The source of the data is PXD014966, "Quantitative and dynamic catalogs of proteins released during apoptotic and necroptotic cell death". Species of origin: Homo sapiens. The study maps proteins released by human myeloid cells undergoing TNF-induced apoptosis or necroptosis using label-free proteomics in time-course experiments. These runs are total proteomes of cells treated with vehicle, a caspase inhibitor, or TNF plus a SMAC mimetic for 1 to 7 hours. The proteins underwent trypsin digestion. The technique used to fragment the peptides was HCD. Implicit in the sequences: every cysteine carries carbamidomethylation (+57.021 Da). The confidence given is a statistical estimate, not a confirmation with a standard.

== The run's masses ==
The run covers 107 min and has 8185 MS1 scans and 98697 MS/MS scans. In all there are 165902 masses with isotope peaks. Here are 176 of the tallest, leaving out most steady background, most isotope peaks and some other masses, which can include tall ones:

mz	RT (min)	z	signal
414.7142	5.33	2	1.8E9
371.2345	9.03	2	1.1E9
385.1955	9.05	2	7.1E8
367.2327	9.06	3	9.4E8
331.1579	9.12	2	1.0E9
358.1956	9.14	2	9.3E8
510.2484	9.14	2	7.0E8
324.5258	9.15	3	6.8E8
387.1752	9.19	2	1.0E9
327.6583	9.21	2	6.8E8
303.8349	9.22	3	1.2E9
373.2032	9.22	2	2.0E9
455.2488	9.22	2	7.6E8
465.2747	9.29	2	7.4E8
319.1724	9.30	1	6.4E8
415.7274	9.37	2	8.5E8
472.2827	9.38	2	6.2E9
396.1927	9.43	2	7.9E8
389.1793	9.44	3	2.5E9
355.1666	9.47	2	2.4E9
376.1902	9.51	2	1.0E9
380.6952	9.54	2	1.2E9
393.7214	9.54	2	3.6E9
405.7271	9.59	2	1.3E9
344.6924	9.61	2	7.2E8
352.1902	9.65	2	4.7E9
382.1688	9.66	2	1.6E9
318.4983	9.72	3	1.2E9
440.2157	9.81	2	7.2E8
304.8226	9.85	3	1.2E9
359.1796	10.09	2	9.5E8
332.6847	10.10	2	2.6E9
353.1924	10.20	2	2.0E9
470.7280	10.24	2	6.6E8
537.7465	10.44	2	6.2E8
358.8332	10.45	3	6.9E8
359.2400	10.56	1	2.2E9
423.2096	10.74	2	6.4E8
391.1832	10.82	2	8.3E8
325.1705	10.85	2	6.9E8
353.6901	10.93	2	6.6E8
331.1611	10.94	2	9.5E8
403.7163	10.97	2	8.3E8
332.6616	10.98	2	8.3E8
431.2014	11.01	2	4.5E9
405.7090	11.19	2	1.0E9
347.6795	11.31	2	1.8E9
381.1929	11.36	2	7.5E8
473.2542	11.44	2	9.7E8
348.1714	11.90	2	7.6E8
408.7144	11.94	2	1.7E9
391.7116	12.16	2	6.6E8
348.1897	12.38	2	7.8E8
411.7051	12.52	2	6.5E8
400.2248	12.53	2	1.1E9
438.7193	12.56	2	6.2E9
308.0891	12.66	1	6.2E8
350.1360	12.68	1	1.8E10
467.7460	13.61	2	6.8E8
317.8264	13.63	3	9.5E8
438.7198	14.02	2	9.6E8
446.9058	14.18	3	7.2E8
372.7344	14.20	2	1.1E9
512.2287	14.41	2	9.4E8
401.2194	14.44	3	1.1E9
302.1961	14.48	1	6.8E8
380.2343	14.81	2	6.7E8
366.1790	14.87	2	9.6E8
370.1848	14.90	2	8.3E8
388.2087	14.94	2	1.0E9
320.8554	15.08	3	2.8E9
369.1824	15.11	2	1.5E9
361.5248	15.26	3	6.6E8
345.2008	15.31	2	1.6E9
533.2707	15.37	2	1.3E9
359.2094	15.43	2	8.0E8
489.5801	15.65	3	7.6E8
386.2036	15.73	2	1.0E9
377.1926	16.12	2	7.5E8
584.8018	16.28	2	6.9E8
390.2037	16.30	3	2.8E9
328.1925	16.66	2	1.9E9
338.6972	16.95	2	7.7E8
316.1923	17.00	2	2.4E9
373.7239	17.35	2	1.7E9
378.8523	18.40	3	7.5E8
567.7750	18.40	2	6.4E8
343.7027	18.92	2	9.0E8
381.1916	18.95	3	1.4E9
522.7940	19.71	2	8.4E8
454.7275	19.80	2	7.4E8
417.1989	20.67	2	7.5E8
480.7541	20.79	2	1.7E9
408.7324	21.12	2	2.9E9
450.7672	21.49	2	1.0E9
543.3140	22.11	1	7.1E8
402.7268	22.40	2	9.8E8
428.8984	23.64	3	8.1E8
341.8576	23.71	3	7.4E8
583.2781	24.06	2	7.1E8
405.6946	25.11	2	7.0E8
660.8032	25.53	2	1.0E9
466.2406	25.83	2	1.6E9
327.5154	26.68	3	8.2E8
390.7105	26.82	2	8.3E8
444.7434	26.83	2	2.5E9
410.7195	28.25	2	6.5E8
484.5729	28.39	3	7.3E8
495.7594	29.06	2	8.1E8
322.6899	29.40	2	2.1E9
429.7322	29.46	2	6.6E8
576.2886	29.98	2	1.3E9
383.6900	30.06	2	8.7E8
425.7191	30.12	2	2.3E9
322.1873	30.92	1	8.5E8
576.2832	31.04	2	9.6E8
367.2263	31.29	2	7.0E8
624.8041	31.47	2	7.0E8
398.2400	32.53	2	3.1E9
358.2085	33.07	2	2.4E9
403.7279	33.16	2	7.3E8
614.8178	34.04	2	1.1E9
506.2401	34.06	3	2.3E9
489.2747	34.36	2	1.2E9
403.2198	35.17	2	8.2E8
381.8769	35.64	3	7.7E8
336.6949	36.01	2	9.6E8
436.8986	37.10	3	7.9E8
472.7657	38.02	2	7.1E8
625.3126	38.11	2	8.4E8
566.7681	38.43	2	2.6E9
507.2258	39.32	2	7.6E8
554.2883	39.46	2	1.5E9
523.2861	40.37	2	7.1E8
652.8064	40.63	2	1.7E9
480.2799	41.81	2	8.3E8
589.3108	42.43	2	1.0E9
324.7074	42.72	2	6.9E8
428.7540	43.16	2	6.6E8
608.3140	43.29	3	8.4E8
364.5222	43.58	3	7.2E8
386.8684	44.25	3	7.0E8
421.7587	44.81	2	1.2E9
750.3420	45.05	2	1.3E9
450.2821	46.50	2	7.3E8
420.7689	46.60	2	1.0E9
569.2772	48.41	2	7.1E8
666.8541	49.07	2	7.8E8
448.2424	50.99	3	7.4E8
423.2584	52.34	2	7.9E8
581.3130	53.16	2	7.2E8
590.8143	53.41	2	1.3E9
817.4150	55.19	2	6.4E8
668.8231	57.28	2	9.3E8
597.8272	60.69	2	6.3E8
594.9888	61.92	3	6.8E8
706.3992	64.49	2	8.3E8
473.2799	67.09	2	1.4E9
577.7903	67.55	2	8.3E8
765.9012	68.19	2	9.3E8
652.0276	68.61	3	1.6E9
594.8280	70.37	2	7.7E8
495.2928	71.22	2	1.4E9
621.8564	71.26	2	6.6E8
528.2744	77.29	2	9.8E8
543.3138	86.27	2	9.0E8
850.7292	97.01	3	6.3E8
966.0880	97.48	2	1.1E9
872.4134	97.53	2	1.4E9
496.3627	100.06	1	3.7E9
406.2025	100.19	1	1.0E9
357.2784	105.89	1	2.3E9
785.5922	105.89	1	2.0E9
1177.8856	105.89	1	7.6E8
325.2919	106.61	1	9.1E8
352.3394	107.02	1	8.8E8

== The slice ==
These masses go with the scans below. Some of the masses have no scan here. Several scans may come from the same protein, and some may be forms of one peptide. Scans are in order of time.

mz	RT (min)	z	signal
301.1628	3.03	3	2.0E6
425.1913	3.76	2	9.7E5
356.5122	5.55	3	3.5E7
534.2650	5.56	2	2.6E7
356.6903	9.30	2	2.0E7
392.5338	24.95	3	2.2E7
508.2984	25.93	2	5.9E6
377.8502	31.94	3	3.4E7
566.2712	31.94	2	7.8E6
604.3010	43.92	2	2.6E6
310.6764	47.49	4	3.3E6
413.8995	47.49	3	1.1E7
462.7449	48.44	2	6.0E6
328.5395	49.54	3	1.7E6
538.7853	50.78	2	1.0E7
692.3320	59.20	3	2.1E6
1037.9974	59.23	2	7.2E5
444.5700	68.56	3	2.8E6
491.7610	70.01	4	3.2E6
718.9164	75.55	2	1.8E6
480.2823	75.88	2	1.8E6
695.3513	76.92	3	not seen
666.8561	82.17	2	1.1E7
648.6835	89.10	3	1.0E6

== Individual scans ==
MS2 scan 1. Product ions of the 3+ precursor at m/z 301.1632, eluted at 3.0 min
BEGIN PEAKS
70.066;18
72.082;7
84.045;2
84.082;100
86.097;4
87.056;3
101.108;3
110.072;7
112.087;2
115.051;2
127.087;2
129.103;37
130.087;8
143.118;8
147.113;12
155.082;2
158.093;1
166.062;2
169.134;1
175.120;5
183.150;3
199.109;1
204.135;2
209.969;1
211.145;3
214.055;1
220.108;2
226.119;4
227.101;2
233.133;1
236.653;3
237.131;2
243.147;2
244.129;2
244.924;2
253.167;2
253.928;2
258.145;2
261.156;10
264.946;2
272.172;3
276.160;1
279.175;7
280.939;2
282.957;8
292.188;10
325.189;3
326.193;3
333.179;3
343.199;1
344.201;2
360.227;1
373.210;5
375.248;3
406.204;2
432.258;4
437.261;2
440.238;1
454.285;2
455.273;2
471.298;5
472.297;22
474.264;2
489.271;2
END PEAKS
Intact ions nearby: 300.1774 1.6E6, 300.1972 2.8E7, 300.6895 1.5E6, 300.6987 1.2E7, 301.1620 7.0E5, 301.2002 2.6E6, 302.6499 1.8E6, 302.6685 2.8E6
Candidates, best first: {"VHPQQHR": 0.60}
Source protein: Isoform 4 of E3 ubiquitin-protein ligase NEDD4 (NEDD4, P46934-4), if the peptide is right
Fragment assignments:
70.066	immonium P
72.082	immonium V
84.045	immonium Q-NH3
110.072	immonium H
112.087	immonium R-NH3
158.093	y1-NH3
175.120	y1
237.131	b2
333.179	y5^2+
440.238	y3

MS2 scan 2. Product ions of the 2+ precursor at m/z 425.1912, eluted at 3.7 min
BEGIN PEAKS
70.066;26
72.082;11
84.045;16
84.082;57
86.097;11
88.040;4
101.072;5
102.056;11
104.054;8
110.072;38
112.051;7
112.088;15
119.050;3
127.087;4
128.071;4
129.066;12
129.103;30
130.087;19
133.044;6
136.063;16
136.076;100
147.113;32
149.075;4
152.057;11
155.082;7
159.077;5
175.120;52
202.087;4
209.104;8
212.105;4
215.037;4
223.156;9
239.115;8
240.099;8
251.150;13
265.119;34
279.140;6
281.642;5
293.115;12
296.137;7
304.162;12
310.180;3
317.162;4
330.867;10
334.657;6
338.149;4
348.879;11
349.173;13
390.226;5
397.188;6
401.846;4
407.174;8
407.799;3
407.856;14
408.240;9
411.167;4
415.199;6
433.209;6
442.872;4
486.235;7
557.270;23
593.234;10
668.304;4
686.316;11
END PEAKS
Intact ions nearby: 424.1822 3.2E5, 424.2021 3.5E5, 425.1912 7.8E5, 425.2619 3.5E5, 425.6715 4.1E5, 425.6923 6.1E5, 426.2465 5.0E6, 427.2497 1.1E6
Candidates, best first: {"YEAHSDK": 0.99}
Source protein: Vacuolar protein sorting-associated protein 4A (VPS4A, Q9UN37)
Fragment assignments:
84.045	immonium E-H2O
84.082	immonium K-NH3
88.040	immonium D
102.056	immonium E
110.072	immonium H
129.103	y1-H2O
130.087	y1-NH3
136.076	immonium Y
147.113	y1
265.119	a2
279.140	y5^2+
293.115	b2
296.137	internal AHS
334.657	y6-H2O^2+
338.149	internal EAH
349.173	y3
411.167	internal AHSD
486.235	y4
557.270	y5
668.304	y6-H2O
686.316	y6

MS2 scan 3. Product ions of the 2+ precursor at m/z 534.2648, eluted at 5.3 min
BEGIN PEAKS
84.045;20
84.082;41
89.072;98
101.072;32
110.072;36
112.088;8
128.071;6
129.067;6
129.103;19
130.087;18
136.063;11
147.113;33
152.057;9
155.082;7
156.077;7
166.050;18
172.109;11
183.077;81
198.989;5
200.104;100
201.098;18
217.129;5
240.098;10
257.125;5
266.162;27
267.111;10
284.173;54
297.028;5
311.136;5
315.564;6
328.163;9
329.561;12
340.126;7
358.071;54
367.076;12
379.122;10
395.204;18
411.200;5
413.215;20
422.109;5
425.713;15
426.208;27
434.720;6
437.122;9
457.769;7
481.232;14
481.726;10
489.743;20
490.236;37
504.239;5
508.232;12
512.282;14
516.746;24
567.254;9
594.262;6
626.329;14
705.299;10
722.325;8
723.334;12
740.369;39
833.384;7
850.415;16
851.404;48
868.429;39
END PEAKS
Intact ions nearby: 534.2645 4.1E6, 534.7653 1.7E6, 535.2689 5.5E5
Candidates, best first: {"AQQNNVEHK": 0.99}
Source protein: Small ribosomal subunit protein eS7 (RPS7, P62081)
Fragment assignments:
84.045	immonium E-H2O
84.082	immonium K-NH3
101.072	immonium Q
110.072	immonium H
129.103	y1-H2O
130.087	y1-NH3
147.113	y1
172.109	a2
183.077	b2-NH3
200.104	b2
257.125	internal QQ
266.162	y2-H2O
267.111	internal EH
284.173	y2
311.136	b3-NH3
328.163	b3
395.204	y3-H2O
413.215	y3
425.713	y7-H2O^2+
426.208	y7-NH3^2+
434.720	y7^2+
489.743	y8-H2O^2+
490.236	y8-NH3^2+
512.282	y4
626.329	y5
740.369	y6
850.415	y7-H2O
851.404	y7-NH3
868.429	y7

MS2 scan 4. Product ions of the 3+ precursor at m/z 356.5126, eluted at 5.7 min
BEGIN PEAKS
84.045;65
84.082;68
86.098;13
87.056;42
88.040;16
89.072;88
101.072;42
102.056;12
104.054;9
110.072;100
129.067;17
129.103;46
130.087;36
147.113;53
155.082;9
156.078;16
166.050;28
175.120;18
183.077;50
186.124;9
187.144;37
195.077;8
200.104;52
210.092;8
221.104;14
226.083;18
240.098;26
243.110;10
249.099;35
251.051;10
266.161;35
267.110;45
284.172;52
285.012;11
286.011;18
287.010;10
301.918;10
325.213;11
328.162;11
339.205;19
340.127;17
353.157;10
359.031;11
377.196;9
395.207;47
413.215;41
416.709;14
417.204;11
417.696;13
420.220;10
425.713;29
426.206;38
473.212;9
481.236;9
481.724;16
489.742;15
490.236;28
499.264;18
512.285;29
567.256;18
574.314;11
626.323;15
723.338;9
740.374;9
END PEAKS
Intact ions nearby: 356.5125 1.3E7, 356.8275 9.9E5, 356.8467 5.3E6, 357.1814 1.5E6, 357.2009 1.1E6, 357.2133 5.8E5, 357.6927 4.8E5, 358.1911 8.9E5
Same neutral mass as scan 3, in a different charge state and at about the same time. Shared peaks include scan 3's b2, b3, y1, y2, y3, y4, y5 and y6.
Candidates, best first: {"AQQNNVEHK": 0.99}
Source protein: Small ribosomal subunit protein eS7 (RPS7, P62081)
Fragment assignments:
84.045	immonium E-H2O
84.082	immonium K-NH3
87.056	immonium N
101.072	immonium Q
102.056	immonium E
110.072	immonium H
129.103	y1-H2O
130.087	y1-NH3
147.113	y1
183.077	b2-NH3
200.104	b2
266.161	y2-H2O
284.172	y2
328.162	b3
395.207	y3-H2O
413.215	y3
425.713	y7-H2O^2+
426.206	y7-NH3^2+
489.742	y8-H2O^2+
490.236	y8-NH3^2+
512.285	y4
626.323	y5
723.338	y6-NH3
740.374	y6

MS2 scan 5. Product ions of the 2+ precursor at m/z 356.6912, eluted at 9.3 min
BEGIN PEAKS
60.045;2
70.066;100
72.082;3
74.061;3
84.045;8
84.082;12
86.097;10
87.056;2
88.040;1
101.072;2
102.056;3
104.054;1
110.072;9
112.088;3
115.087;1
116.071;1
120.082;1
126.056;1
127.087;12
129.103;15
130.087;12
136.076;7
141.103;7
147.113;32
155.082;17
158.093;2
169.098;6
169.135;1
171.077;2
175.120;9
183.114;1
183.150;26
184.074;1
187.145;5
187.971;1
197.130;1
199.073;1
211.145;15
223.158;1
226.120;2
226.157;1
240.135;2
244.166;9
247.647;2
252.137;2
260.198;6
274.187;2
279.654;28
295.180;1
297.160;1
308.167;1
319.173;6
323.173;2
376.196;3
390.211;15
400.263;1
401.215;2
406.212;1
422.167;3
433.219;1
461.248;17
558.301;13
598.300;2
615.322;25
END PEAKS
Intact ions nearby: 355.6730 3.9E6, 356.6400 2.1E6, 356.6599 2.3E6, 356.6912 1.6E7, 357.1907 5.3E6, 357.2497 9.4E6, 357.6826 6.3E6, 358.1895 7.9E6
Candidates, best first: {"PGPAAGSR": 0.99}
Source protein: Casein kinase II subunit alpha' (CSNK2A2, P19784)
Fragment assignments:
60.045	immonium S
70.066	immonium P
112.088	immonium R-NH3
127.087	a2
141.103	internal PA-CO
155.082	b2
158.093	y1-NH3
169.098	internal PA
175.120	y1
226.120	internal GPA
240.135	internal PAA
252.137	b3
279.654	y6^2+
308.167	y7^2+
319.173	y3
323.173	b4
376.196	b5-H2O
390.211	y4
433.219	b6-H2O
461.248	y5
558.301	y6
598.300	y7-NH3
615.322	y7

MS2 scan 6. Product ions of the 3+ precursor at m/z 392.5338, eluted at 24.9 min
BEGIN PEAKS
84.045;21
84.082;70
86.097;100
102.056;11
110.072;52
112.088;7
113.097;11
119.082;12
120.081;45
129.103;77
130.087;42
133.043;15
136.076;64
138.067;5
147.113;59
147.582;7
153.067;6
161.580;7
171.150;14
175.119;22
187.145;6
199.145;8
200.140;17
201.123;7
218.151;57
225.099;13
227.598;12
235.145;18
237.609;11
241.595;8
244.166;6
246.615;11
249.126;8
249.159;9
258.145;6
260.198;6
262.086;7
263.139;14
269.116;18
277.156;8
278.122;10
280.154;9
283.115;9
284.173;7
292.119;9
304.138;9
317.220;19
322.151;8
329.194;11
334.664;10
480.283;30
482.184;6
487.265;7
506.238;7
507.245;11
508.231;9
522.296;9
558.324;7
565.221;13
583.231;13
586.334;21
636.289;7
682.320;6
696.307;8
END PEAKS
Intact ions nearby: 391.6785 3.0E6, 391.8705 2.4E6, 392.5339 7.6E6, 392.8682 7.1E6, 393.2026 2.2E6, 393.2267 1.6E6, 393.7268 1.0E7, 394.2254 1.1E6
Candidates, best first: {"PSHCTIYVAK": 0.99}
Source protein: Leucine--tRNA ligase, cytoplasmic (LARS1, Q9P2J5)
Fragment assignments:
84.082	immonium K-NH3
86.097	immonium L/I
110.072	immonium H
129.103	y1-H2O
130.087	y1-NH3
133.043	immonium C(cam)
136.076	immonium Y
147.113	y1
161.580	b3^2+
200.140	y2-H2O
201.123	y2-NH3
218.151	y2
225.099	internal SH
235.145	internal YV-CO
241.595	b4^2+
249.159	internal IY-CO
262.086	internal CT
263.139	internal YV
277.156	internal IY
283.115	b5-H2O^2+
292.119	b5^2+
304.138	b3-H2O
317.220	y3
322.151	b3
480.283	y4
482.184	b4
506.238	b9-H2O^2+
565.221	b5-H2O
583.231	b5

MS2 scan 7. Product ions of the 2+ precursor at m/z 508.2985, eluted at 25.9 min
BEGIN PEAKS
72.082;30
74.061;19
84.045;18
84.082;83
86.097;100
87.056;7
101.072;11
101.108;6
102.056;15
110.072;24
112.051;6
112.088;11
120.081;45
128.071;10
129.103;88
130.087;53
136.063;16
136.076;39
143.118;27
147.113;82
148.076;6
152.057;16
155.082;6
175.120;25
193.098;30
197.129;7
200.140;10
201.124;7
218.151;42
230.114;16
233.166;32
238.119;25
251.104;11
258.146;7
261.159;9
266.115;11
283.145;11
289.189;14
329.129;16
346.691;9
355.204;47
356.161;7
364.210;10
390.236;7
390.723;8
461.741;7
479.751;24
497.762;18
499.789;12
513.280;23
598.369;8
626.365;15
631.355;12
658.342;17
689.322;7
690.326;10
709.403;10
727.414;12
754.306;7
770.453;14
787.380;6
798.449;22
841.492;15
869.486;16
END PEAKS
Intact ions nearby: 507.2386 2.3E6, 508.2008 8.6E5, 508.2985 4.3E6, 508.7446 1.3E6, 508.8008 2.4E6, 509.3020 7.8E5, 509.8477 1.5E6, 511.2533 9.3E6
Candidates, best first: {"RELNITAAK": 0.99}
Source protein: Small ribosomal subunit protein eS7 (RPS7, P62081)
Fragment assignments:
74.061	immonium T
84.045	immonium E-H2O
84.082	immonium K-NH3
86.097	immonium L/I
87.056	immonium N
101.108	immonium K
102.056	immonium E
112.088	immonium R-NH3
129.103	y1-H2O
130.087	y1-NH3
147.113	y1
200.140	y2-H2O
201.124	y2-NH3
218.151	y2
289.189	y3
355.204	b6-H2O^2+
364.210	b6^2+
390.236	y4
390.723	b7-H2O^2+
499.789	prec-NH3^2+
513.280	b4
598.369	a5
626.365	b5
709.403	b6-H2O
727.414	b6
770.453	a7
798.449	b7
841.492	a8
869.486	b8

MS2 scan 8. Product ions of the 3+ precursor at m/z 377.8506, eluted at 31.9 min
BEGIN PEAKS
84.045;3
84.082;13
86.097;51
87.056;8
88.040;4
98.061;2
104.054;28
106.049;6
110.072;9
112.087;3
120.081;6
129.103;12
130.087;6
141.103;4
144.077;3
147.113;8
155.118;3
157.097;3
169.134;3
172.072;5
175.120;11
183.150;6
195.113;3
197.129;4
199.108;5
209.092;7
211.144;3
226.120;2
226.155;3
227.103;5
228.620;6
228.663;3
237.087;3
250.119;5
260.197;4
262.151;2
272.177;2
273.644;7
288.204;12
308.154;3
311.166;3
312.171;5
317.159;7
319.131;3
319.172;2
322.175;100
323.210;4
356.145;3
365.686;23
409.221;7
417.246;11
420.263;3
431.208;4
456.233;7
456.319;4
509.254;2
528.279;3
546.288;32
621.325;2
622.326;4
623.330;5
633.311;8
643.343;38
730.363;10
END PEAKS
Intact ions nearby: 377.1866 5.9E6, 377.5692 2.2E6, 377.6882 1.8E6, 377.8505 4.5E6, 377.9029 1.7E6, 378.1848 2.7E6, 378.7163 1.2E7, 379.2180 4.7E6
Candidates, best first: {"NGVMPSHFSR": 0.99}
Source protein: Small ribosomal subunit protein eS19 (RPS19, P39019)
Fragment assignments:
87.056	a1
104.054	immonium M
110.072	immonium H
112.087	immonium R-NH3
120.081	immonium F
144.077	a2
172.072	b2
175.120	y1
262.151	y2
273.644	y4^2+
308.154	y5-H2O^2+
317.159	y5^2+
365.686	y6^2+
409.221	y3
431.208	y7^2+
509.254	y9^2+
633.311	y5
730.363	y6

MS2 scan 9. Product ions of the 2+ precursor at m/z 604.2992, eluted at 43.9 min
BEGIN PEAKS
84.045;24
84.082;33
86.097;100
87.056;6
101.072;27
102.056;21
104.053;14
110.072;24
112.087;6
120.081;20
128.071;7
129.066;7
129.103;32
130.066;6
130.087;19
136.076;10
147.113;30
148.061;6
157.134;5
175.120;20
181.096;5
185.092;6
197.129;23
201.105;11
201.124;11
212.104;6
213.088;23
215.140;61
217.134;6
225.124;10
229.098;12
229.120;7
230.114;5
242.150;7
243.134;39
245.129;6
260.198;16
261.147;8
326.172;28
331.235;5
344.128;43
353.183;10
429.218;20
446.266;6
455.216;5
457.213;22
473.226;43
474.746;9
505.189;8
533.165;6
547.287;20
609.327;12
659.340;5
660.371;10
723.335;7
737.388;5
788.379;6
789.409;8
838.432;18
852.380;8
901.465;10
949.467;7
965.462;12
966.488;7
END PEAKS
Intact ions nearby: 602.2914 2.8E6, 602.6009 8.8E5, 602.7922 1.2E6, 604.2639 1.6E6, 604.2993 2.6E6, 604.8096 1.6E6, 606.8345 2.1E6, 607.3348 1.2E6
Candidates, best first: {"LELEM(ox)NSDLK": 0.99}
Source protein: Small ribosomal subunit protein eS7 (RPS7, P62081)
Fragment assignments:
84.045	immonium E-H2O
84.082	immonium K-NH3
86.097	immonium L/I
87.056	immonium N
102.056	immonium E
104.053	immonium M
129.103	y1-H2O
130.087	y1-NH3
147.113	y1
215.140	a2
225.124	b2-H2O
243.134	b2
260.198	y2
659.340	y6-CH4SO
723.335	y6
788.379	y7-CH4SO
852.380	y7
901.465	y8-CH4SO
965.462	y8

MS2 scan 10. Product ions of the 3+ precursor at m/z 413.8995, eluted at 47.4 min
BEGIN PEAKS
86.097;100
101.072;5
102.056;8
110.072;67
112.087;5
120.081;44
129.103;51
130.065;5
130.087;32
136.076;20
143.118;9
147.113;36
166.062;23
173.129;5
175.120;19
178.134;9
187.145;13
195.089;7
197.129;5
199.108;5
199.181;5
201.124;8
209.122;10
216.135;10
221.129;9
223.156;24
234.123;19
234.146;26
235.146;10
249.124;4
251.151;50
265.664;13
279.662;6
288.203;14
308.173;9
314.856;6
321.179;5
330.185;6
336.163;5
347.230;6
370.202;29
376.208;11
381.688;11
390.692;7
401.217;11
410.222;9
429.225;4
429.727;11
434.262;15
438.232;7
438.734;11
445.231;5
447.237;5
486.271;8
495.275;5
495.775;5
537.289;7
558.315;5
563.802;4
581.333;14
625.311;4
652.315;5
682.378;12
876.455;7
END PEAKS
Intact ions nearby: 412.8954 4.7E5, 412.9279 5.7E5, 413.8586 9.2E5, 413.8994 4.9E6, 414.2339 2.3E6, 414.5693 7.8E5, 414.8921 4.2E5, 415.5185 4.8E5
Candidates, best first: {"LHLGHTFSLSK": 0.99}
Source protein: Leucine--tRNA ligase, cytoplasmic (LARS1, Q9P2J5)
Fragment assignments:
86.097	immonium L/I
110.072	immonium H
120.081	immonium F
129.103	y1-H2O
130.087	y1-NH3
147.113	y1
173.129	internal SL-CO
195.089	internal GH
201.124	internal SL
209.122	y4-NH3^2+
216.135	y2-H2O
221.129	internal TF-CO
223.156	a2
234.146	y2
235.146	y2 isotope
249.124	internal TF
251.151	b2
279.662	b5^2+
308.173	internal HLG
321.179	b6-H2O^2+
330.185	b6^2+
347.230	y3
376.208	y10^3+
401.217	y7-H2O^2+
410.222	y7^2+
429.727	y8-H2O^2+
434.262	y4
438.232	b8-H2O^2+
438.734	y8^2+
445.231	internal HLGH
447.237	b8^2+
486.271	y9-H2O^2+
495.275	y9^2+
495.775	y9^2+ isotope
558.315	b5
563.802	y10^2+
581.333	y5
682.378	y6
876.455	y8

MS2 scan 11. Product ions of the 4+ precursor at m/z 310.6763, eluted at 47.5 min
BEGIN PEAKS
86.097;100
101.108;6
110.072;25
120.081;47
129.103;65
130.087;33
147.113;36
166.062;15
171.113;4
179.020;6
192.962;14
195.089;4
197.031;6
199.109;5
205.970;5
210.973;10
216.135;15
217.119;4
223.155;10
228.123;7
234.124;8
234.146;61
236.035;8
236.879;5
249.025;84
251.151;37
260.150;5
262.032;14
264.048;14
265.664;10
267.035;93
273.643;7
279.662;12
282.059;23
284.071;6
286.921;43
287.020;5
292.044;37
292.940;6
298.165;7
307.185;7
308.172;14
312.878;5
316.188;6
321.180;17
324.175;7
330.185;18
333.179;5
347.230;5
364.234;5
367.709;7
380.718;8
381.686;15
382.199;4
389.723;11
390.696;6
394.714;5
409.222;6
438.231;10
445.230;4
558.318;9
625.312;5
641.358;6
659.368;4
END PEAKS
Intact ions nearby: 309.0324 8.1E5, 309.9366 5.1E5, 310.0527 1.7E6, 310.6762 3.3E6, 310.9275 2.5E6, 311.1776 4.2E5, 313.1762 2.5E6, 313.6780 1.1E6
Same neutral mass as scan 10, at another charge and at about the same time. Shared peaks include that scan's b2, b5, b5^2+, b6^2+, y1, y2 and y3.
Candidates, best first: {"LHLGHTFSLSK": 0.99}
Source protein: Leucine--tRNA ligase, cytoplasmic (LARS1, Q9P2J5)
Fragment assignments:
86.097	immonium L/I
101.108	immonium K
110.072	immonium H
120.081	immonium F
129.103	y1-H2O
130.087	y1-NH3
147.113	y1
171.113	internal LG
195.089	internal GH
216.135	y2-H2O
217.119	y2-NH3
223.155	a2
234.146	y2
251.151	b2
279.662	b5^2+
308.172	internal HLG
321.180	b6-H2O^2+
330.185	b6^2+
333.179	y6-NH3^2+
347.230	y3
364.234	b3
394.714	b7-H2O^2+
409.222	internal LGHT
438.231	b8-H2O^2+
445.230	internal HLGH
558.318	b5
641.358	b6-H2O
659.368	b6

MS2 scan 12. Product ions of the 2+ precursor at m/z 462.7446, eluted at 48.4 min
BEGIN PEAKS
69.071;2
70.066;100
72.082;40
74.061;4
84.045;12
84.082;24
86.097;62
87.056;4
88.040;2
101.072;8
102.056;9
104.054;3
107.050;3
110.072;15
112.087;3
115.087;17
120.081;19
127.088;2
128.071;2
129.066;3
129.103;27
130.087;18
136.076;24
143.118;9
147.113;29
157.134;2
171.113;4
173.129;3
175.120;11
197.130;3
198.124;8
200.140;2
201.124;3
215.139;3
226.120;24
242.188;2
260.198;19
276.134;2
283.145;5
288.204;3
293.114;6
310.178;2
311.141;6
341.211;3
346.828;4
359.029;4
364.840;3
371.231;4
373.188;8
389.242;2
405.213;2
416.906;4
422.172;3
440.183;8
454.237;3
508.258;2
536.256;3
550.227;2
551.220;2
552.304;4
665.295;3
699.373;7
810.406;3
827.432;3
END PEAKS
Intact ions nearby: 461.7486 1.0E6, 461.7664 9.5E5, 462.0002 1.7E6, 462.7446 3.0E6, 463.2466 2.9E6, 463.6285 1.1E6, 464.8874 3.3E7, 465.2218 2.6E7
Candidates, best first: {"PQFYEIK": 0.99}
Source protein: Nucleolar protein 10 (NOL10, Q9BSC4)
Fragment assignments:
70.066	immonium P
84.045	immonium E-H2O
84.082	immonium K-NH3
86.097	immonium L/I
101.072	immonium Q
102.056	immonium E
120.081	immonium F
129.103	y1-H2O
130.087	y1-NH3
136.076	immonium Y
147.113	y1
198.124	a2
226.120	b2
242.188	y2-H2O
260.198	y2
276.134	internal QF
283.145	internal FY-CO
293.114	internal YE
311.141	internal FY
371.231	y3-H2O
373.188	b3
389.242	y3
405.213	y6-H2O^2+
422.172	internal FYE-H2O
440.183	internal FYE
454.237	prec-NH3^2+
508.258	a4
536.256	b4
552.304	y4
665.295	b5
699.373	y5
810.406	y6-NH3
827.432	y6

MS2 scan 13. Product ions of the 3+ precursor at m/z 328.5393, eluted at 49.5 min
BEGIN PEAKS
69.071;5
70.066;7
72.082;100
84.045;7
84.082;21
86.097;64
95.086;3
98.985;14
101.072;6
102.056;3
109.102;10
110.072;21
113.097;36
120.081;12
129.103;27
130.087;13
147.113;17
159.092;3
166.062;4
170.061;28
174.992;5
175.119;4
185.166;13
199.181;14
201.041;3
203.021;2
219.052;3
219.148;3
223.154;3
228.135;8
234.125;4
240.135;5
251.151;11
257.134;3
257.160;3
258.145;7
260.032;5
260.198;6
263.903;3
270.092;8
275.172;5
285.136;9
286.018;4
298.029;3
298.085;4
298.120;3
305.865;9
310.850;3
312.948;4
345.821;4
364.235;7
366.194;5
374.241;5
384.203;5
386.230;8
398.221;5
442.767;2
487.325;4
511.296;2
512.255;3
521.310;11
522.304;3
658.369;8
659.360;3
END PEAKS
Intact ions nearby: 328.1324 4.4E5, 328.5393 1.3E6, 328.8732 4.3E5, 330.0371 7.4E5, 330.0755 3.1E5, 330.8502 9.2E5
Candidates, best first: {"VLLHFVQK": 0.99}
Source protein: Prostamide/prostaglandin F synthase (PRXL2B, Q8TBF2)
Fragment assignments:
72.082	immonium V
84.045	immonium Q-NH3
84.082	immonium K-NH3
86.097	immonium L/I
101.072	immonium Q
110.072	immonium H
120.081	immonium F
129.103	y1-H2O
130.087	y1-NH3
147.113	y1
185.166	a2
223.154	b4-H2O^2+
228.135	internal VQ
251.151	internal LH
257.160	y2-H2O
258.145	y2-NH3
275.172	y2
285.136	internal HF
364.235	internal LLH
374.241	y3
384.203	internal HFV
386.230	y6^2+
398.221	internal LHF
521.310	y4
658.369	y5

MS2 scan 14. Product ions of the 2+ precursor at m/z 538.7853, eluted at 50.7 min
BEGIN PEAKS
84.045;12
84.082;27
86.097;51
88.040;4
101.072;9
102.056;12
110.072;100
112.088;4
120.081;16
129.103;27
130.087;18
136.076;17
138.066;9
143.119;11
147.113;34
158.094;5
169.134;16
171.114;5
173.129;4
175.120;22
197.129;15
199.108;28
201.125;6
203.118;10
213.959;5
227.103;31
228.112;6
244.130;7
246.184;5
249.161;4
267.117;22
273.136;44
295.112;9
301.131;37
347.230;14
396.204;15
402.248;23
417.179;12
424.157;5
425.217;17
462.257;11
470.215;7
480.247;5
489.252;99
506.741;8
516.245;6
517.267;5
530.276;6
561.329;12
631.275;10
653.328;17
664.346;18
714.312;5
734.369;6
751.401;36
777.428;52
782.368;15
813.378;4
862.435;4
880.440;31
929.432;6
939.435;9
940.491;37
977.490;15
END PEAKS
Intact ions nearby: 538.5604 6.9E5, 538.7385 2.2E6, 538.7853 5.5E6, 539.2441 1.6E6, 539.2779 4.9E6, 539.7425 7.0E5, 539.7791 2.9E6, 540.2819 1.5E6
Candidates, best first: {"VPEW(kyn)VDTVK": 0.90}
Source protein: Small ribosomal subunit protein eS19 (RPS19, P39019)
Fragment assignments:
84.045	immonium E-H2O
84.082	immonium K-NH3
88.040	immonium D
102.056	immonium E
129.103	y1-H2O
130.087	y1-NH3
147.113	y1
169.134	a2
197.129	b2
246.184	y2
347.230	y3
417.179	internal PEW(kyn)
462.257	y4
480.247	y8-H2O^2+
489.252	y8^2+
516.245	b4
530.276	prec-NH3^2+
561.329	y5
631.275	internal PEW(kyn)VD
734.369	y6-NH3
751.401	y6
813.378	b7-H2O
862.435	y7-H2O
880.440	y7
977.490	y8

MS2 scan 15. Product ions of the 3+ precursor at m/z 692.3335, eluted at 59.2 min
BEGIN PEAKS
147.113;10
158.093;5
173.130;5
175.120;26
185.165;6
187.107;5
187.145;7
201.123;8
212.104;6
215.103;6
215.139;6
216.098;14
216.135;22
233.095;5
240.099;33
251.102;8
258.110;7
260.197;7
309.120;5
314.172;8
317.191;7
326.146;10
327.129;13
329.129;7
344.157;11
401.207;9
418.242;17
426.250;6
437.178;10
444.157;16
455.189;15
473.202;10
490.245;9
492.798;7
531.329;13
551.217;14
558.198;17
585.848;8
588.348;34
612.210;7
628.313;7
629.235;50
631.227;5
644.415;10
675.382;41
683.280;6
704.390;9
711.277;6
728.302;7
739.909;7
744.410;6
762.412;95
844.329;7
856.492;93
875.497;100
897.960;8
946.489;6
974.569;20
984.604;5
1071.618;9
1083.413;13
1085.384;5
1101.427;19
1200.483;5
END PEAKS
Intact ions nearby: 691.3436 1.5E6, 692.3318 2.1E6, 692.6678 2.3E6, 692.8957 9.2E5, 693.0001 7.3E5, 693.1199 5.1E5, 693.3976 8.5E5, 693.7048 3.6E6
Candidates, best first: {"EQSQPCADNAVLSSGLTAAR": 0.99}
Source protein: Casein kinase II subunit alpha' (CSNK2A2, P19784)
Fragment assignments:
158.093	y1-NH3
173.130	internal LS-CO
175.120	y1
187.145	internal LT-CO
201.123	internal LS
215.139	internal LT
216.098	internal QS
240.099	b2-H2O
258.110	b2
317.191	y3
326.146	internal QSQ-H2O
327.129	b3-H2O
329.129	internal PCA
344.157	internal QSQ
418.242	y4
444.157	internal PCAD
455.189	b4-H2O
473.202	b4
531.329	y5
558.198	internal PCADN
588.348	y6
629.235	internal PCADNA
675.382	y7
744.410	y8-H2O
762.412	y8
875.497	y9
974.569	y10
1083.413	b10-H2O
1101.427	b10

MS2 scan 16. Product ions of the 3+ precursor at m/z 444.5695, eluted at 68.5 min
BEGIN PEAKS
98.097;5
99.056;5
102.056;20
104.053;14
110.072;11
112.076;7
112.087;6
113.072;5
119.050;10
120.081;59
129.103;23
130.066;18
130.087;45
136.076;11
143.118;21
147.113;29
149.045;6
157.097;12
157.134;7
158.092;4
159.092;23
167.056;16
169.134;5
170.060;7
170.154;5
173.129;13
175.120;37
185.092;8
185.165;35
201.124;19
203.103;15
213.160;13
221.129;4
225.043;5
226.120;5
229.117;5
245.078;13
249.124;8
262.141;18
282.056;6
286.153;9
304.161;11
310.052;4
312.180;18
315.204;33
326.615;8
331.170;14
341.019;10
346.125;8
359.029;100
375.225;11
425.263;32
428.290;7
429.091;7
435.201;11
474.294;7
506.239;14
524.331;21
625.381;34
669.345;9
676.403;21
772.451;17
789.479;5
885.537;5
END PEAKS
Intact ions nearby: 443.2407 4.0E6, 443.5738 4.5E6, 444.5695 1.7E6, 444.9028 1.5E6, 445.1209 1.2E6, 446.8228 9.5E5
Candidates, best first: {"TTEDLFTVIHR": 0.99}
Source protein: NHS-like protein 2 (NHSL2, Q5HYW2)
Fragment assignments:
102.056	immonium E
110.072	immonium H
112.087	immonium R-NH3
120.081	immonium F
158.092	y1-NH3
175.120	y1
185.092	b2-H2O
203.103	b2
312.180	y2
346.125	internal TED
425.263	y3
524.331	y4
625.381	y5
772.451	y6
885.537	y7

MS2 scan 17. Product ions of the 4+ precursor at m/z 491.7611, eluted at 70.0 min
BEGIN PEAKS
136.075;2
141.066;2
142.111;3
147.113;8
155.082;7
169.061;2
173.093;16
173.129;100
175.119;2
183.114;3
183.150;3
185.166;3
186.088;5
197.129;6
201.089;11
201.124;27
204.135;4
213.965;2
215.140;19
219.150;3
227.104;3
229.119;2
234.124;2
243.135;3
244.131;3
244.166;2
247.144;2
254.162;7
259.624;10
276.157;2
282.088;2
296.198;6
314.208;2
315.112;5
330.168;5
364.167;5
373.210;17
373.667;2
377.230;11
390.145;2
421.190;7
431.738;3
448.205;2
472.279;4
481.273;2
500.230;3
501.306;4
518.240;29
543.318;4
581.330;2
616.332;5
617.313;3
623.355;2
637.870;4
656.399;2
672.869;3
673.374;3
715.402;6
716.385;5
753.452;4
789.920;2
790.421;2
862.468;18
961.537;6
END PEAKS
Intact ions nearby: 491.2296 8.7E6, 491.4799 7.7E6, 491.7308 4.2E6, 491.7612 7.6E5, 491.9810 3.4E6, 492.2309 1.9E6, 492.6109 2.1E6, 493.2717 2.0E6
Candidates, best first: {"SLANFSAGEHTILHLPEK": 0.90}
Source protein: Focadhesin (FOCAD, Q5VW36)
Fragment assignments:
147.113	y1
173.129	a2
183.114	b2-H2O
201.124	b2
244.166	a3
276.157	y2
373.210	y3
623.355	y5
672.869	y12^2+
673.374	y12^2+ isotope
716.385	y13^2+
789.920	y14^2+
790.421	y14^2+ isotope
Likely also present: AELSLVFVDKPEK/3 at m/z 492.28, with b2 201.089, y4 501.306, y5 616.332, y6 715.402, y7 862.468, y8 961.537

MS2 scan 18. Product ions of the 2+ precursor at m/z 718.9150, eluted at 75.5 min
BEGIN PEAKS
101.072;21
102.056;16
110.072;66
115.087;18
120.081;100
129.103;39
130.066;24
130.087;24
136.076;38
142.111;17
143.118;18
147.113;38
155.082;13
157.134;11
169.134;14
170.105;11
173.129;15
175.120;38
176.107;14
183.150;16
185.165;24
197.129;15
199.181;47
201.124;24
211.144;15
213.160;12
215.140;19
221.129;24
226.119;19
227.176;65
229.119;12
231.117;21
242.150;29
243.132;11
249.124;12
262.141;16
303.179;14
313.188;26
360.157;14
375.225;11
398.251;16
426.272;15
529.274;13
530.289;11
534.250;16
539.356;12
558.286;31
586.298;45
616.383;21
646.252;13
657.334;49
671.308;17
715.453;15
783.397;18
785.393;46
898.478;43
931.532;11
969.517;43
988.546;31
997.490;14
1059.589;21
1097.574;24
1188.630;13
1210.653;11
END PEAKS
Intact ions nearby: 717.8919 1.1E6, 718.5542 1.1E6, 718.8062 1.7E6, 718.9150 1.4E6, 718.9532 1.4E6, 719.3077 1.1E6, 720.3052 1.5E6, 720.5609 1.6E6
Candidates, best first: {"LLLQALQAGPEGAR": 0.99}
Source protein: Fanconi anemia group E protein (FANCE, Q9HB96)
Fragment assignments:
101.072	immonium Q
102.056	immonium E
175.120	y1
199.181	a2
226.119	internal AGP
227.176	b2
303.179	y3
313.188	internal LQA
426.272	internal LLQA
529.274	y5
539.356	b5
586.298	y6
657.334	y7
785.393	y8
898.478	y9
969.517	y10
1097.574	y11
1210.653	y12

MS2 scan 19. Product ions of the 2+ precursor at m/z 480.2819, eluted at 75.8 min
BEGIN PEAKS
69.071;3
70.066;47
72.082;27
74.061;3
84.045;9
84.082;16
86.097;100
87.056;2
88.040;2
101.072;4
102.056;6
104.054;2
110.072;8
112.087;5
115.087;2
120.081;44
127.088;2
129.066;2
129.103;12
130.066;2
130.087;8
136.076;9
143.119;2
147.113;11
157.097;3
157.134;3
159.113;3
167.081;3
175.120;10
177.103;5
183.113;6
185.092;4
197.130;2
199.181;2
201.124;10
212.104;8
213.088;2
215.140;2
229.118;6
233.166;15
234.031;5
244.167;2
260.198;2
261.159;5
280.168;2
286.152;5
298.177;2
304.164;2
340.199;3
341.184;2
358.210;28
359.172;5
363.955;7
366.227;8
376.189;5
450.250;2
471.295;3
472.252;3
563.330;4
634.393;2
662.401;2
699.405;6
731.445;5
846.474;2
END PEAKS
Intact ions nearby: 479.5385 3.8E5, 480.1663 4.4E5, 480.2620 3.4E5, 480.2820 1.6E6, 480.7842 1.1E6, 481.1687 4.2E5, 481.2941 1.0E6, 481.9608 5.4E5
Candidates, best first: {"IFDLLPNK": 0.99}
Source protein: Focadhesin (FOCAD, Q5VW36)
Fragment assignments:
70.066	immonium P
84.082	immonium K-NH3
86.097	immonium L/I
87.056	immonium N
88.040	immonium D
120.081	immonium F
129.103	y1-H2O
130.087	y1-NH3
147.113	y1
201.124	internal DL-CO
212.104	internal PN
229.118	internal DL
233.166	a2
261.159	b2
340.199	y3-H2O
341.184	y3-NH3
358.210	y3
376.189	b3
471.295	y4
699.405	b6
846.474	y7

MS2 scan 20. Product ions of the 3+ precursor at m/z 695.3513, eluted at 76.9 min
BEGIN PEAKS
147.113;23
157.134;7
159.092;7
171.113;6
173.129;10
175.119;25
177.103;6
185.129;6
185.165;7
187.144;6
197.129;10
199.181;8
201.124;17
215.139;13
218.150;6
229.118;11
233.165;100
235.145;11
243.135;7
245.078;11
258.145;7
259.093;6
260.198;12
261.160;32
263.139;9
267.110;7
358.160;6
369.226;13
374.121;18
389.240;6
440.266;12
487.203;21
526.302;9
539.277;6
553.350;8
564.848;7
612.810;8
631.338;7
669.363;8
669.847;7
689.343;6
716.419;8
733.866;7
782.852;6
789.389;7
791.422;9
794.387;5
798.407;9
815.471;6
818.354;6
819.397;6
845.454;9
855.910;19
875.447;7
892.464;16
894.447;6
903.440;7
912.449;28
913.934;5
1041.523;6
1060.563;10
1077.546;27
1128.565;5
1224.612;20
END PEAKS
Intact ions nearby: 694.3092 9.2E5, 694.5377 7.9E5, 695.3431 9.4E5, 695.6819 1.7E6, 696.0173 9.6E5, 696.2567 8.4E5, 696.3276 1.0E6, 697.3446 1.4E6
Candidates, best first: {"FIIDEELFGQTHQHELK": 0.99}
Source protein: Isoform 4 of E3 ubiquitin-protein ligase NEDD4 (NEDD4, P46934-4) (or a close relative)
Fragment assignments:
147.113	y1
201.124	internal ID-CO
215.139	internal EL-CO
229.118	internal ID
233.165	a2
243.135	internal EL
245.078	internal DE
259.093	internal EE
260.198	y2
261.160	b2
267.110	internal HE
358.160	internal IDE
374.121	internal DEE
389.240	y3
487.203	internal IDEE
526.302	y4
539.277	y9^2+
612.810	y10^2+
789.389	y13-H2O^2+
791.422	y6
855.910	y14^2+
875.447	y7-NH3
892.464	y7
903.440	y15-H2O^2+
912.449	y15^2+
1077.546	y9
1224.612	y10

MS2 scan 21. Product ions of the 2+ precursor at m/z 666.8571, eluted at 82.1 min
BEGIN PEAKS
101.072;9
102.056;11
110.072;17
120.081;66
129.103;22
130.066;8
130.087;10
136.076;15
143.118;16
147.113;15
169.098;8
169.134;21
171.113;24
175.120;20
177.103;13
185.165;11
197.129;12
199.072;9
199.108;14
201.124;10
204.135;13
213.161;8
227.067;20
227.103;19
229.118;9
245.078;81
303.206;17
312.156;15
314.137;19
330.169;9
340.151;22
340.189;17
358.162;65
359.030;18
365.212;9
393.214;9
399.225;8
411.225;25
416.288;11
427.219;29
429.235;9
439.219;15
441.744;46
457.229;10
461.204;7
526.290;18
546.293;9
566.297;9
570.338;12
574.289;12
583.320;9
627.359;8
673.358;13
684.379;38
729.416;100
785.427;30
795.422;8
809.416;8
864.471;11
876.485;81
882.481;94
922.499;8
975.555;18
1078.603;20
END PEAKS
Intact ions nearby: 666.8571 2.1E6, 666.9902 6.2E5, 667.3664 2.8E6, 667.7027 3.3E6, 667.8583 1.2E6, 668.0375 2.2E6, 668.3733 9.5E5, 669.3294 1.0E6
Candidates, best first: {"EDLVFPSEIVGK": 0.99}
Source protein: Small ribosomal subunit protein eS7 (RPS7, P62081)
Fragment assignments:
102.056	a1
120.081	immonium F
129.103	y1-H2O
130.087	y1-NH3
147.113	y1
185.165	internal LV-CO
201.124	internal DL-CO
204.135	y2
213.161	internal LV
227.067	b2-H2O
229.118	internal DL
245.078	b2
303.206	y3
314.137	internal PSE
330.169	a3
340.151	b3-H2O
358.162	b3
365.212	y7^2+
399.225	internal EIVG
416.288	y4
427.219	internal PSEI
429.235	a4
439.219	b4-H2O
457.229	b4
461.204	internal FPSE
526.290	internal PSEIV
729.416	y7
876.485	y8
975.555	y9

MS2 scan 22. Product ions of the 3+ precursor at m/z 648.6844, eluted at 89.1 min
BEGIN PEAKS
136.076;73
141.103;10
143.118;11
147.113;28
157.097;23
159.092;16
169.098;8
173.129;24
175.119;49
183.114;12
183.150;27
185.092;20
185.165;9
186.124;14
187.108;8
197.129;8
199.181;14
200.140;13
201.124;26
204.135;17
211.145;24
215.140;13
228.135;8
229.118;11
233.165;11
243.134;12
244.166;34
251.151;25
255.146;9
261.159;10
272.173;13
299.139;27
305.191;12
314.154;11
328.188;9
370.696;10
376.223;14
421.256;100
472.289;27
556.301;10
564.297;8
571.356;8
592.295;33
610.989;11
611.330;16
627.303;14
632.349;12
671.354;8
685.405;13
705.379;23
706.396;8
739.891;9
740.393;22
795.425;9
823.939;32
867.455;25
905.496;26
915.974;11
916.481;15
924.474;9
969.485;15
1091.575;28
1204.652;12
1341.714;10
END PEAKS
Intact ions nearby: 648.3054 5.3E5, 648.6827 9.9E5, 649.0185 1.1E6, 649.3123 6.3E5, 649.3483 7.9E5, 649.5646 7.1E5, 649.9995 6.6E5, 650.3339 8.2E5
Candidates, best first: {"LPSPAHHLWSLLSEATGK": 0.99}
Source protein: Focadhesin (FOCAD, Q5VW36)
Fragment assignments:
147.113	y1
159.092	immonium W
183.150	a2
186.124	y2-H2O
187.108	y2-NH3
204.135	y2
211.145	b2
370.696	b7^2+
376.223	y4
556.301	internal PAHHL
592.295	y6
610.989	y17^3+
611.330	b11-H2O^2+
627.303	internal PSPAHH
705.379	y7
739.891	y13^2+
740.393	b7
823.939	y15^2+
867.455	y16^2+
905.496	y9
915.974	y17^2+
916.481	y17^2+ isotope
1091.575	y10
1204.652	y11
1341.714	y12

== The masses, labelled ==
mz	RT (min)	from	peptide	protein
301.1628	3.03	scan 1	VHPQQHR (uncertain)	NEDD4, if the peptide is right
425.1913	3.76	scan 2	YEAHSDK	VPS4A
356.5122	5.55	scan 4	AQQNNVEHK	RPS7
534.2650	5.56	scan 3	AQQNNVEHK	RPS7
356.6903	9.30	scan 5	PGPAAGSR	CSNK2A2
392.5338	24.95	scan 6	PSHCTIYVAK	LARS1
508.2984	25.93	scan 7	RELNITAAK	RPS7
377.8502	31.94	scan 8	NGVMPSHFSR	RPS19
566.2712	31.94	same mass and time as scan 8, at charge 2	NGVMPSHFSR	RPS19
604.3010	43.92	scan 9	LELEM(ox)NSDLK	RPS7
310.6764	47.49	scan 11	LHLGHTFSLSK	LARS1
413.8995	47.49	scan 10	LHLGHTFSLSK	LARS1
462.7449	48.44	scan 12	PQFYEIK	NOL10
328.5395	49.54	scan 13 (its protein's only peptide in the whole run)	VLLHFVQK	PRXL2B (rests on one peptide)
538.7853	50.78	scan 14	VPEW(kyn)VDTVK	RPS19
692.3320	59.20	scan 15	EQSQPCADNAVLSSGLTAAR	CSNK2A2
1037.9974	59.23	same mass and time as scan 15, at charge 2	EQSQPCADNAVLSSGLTAAR	CSNK2A2
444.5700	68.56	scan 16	TTEDLFTVIHR	NHSL2
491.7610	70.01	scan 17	SLANFSAGEHTILHLPEK	FOCAD
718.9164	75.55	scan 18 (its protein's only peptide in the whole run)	LLLQALQAGPEGAR	FANCE (rests on one peptide)
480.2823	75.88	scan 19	IFDLLPNK	FOCAD
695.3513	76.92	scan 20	FIIDEELFGQTHQHELK	NEDD4 (or a close relative)
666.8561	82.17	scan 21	EDLVFPSEIVGK	RPS7
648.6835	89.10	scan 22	LPSPAHHLWSLLSEATGK	FOCAD

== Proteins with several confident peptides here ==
- Scans 3, 4, 7, 9 and 21: 4 peptides of Small ribosomal subunit protein eS7 (RPS7, P62081). These scans cover residues 28-37, 41-49, 131-142 and 161-169 of its 194 residues.
- Scans 5 and 15: 2 peptides of Casein kinase II subunit alpha' (CSNK2A2, P19784). These scans cover residues 2-9 and 331-350 of its 350 residues.
- Scans 6, 10 and 11: 2 peptides of Leucine--tRNA ligase, cytoplasmic (LARS1, Q9P2J5). These scans cover residues 59-69 and 933-942 of its 1176 residues.
- Scans 8 and 14: 2 peptides of Small ribosomal subunit protein eS19 (RPS19, P39019). These scans cover residues 30-38 and 85-94 of its 145 residues.
- Scans 17, 19 and 22: 3 peptides of Focadhesin (FOCAD, Q5VW36). These scans cover residues 713-730 and 1519-1544 of its 1801 residues.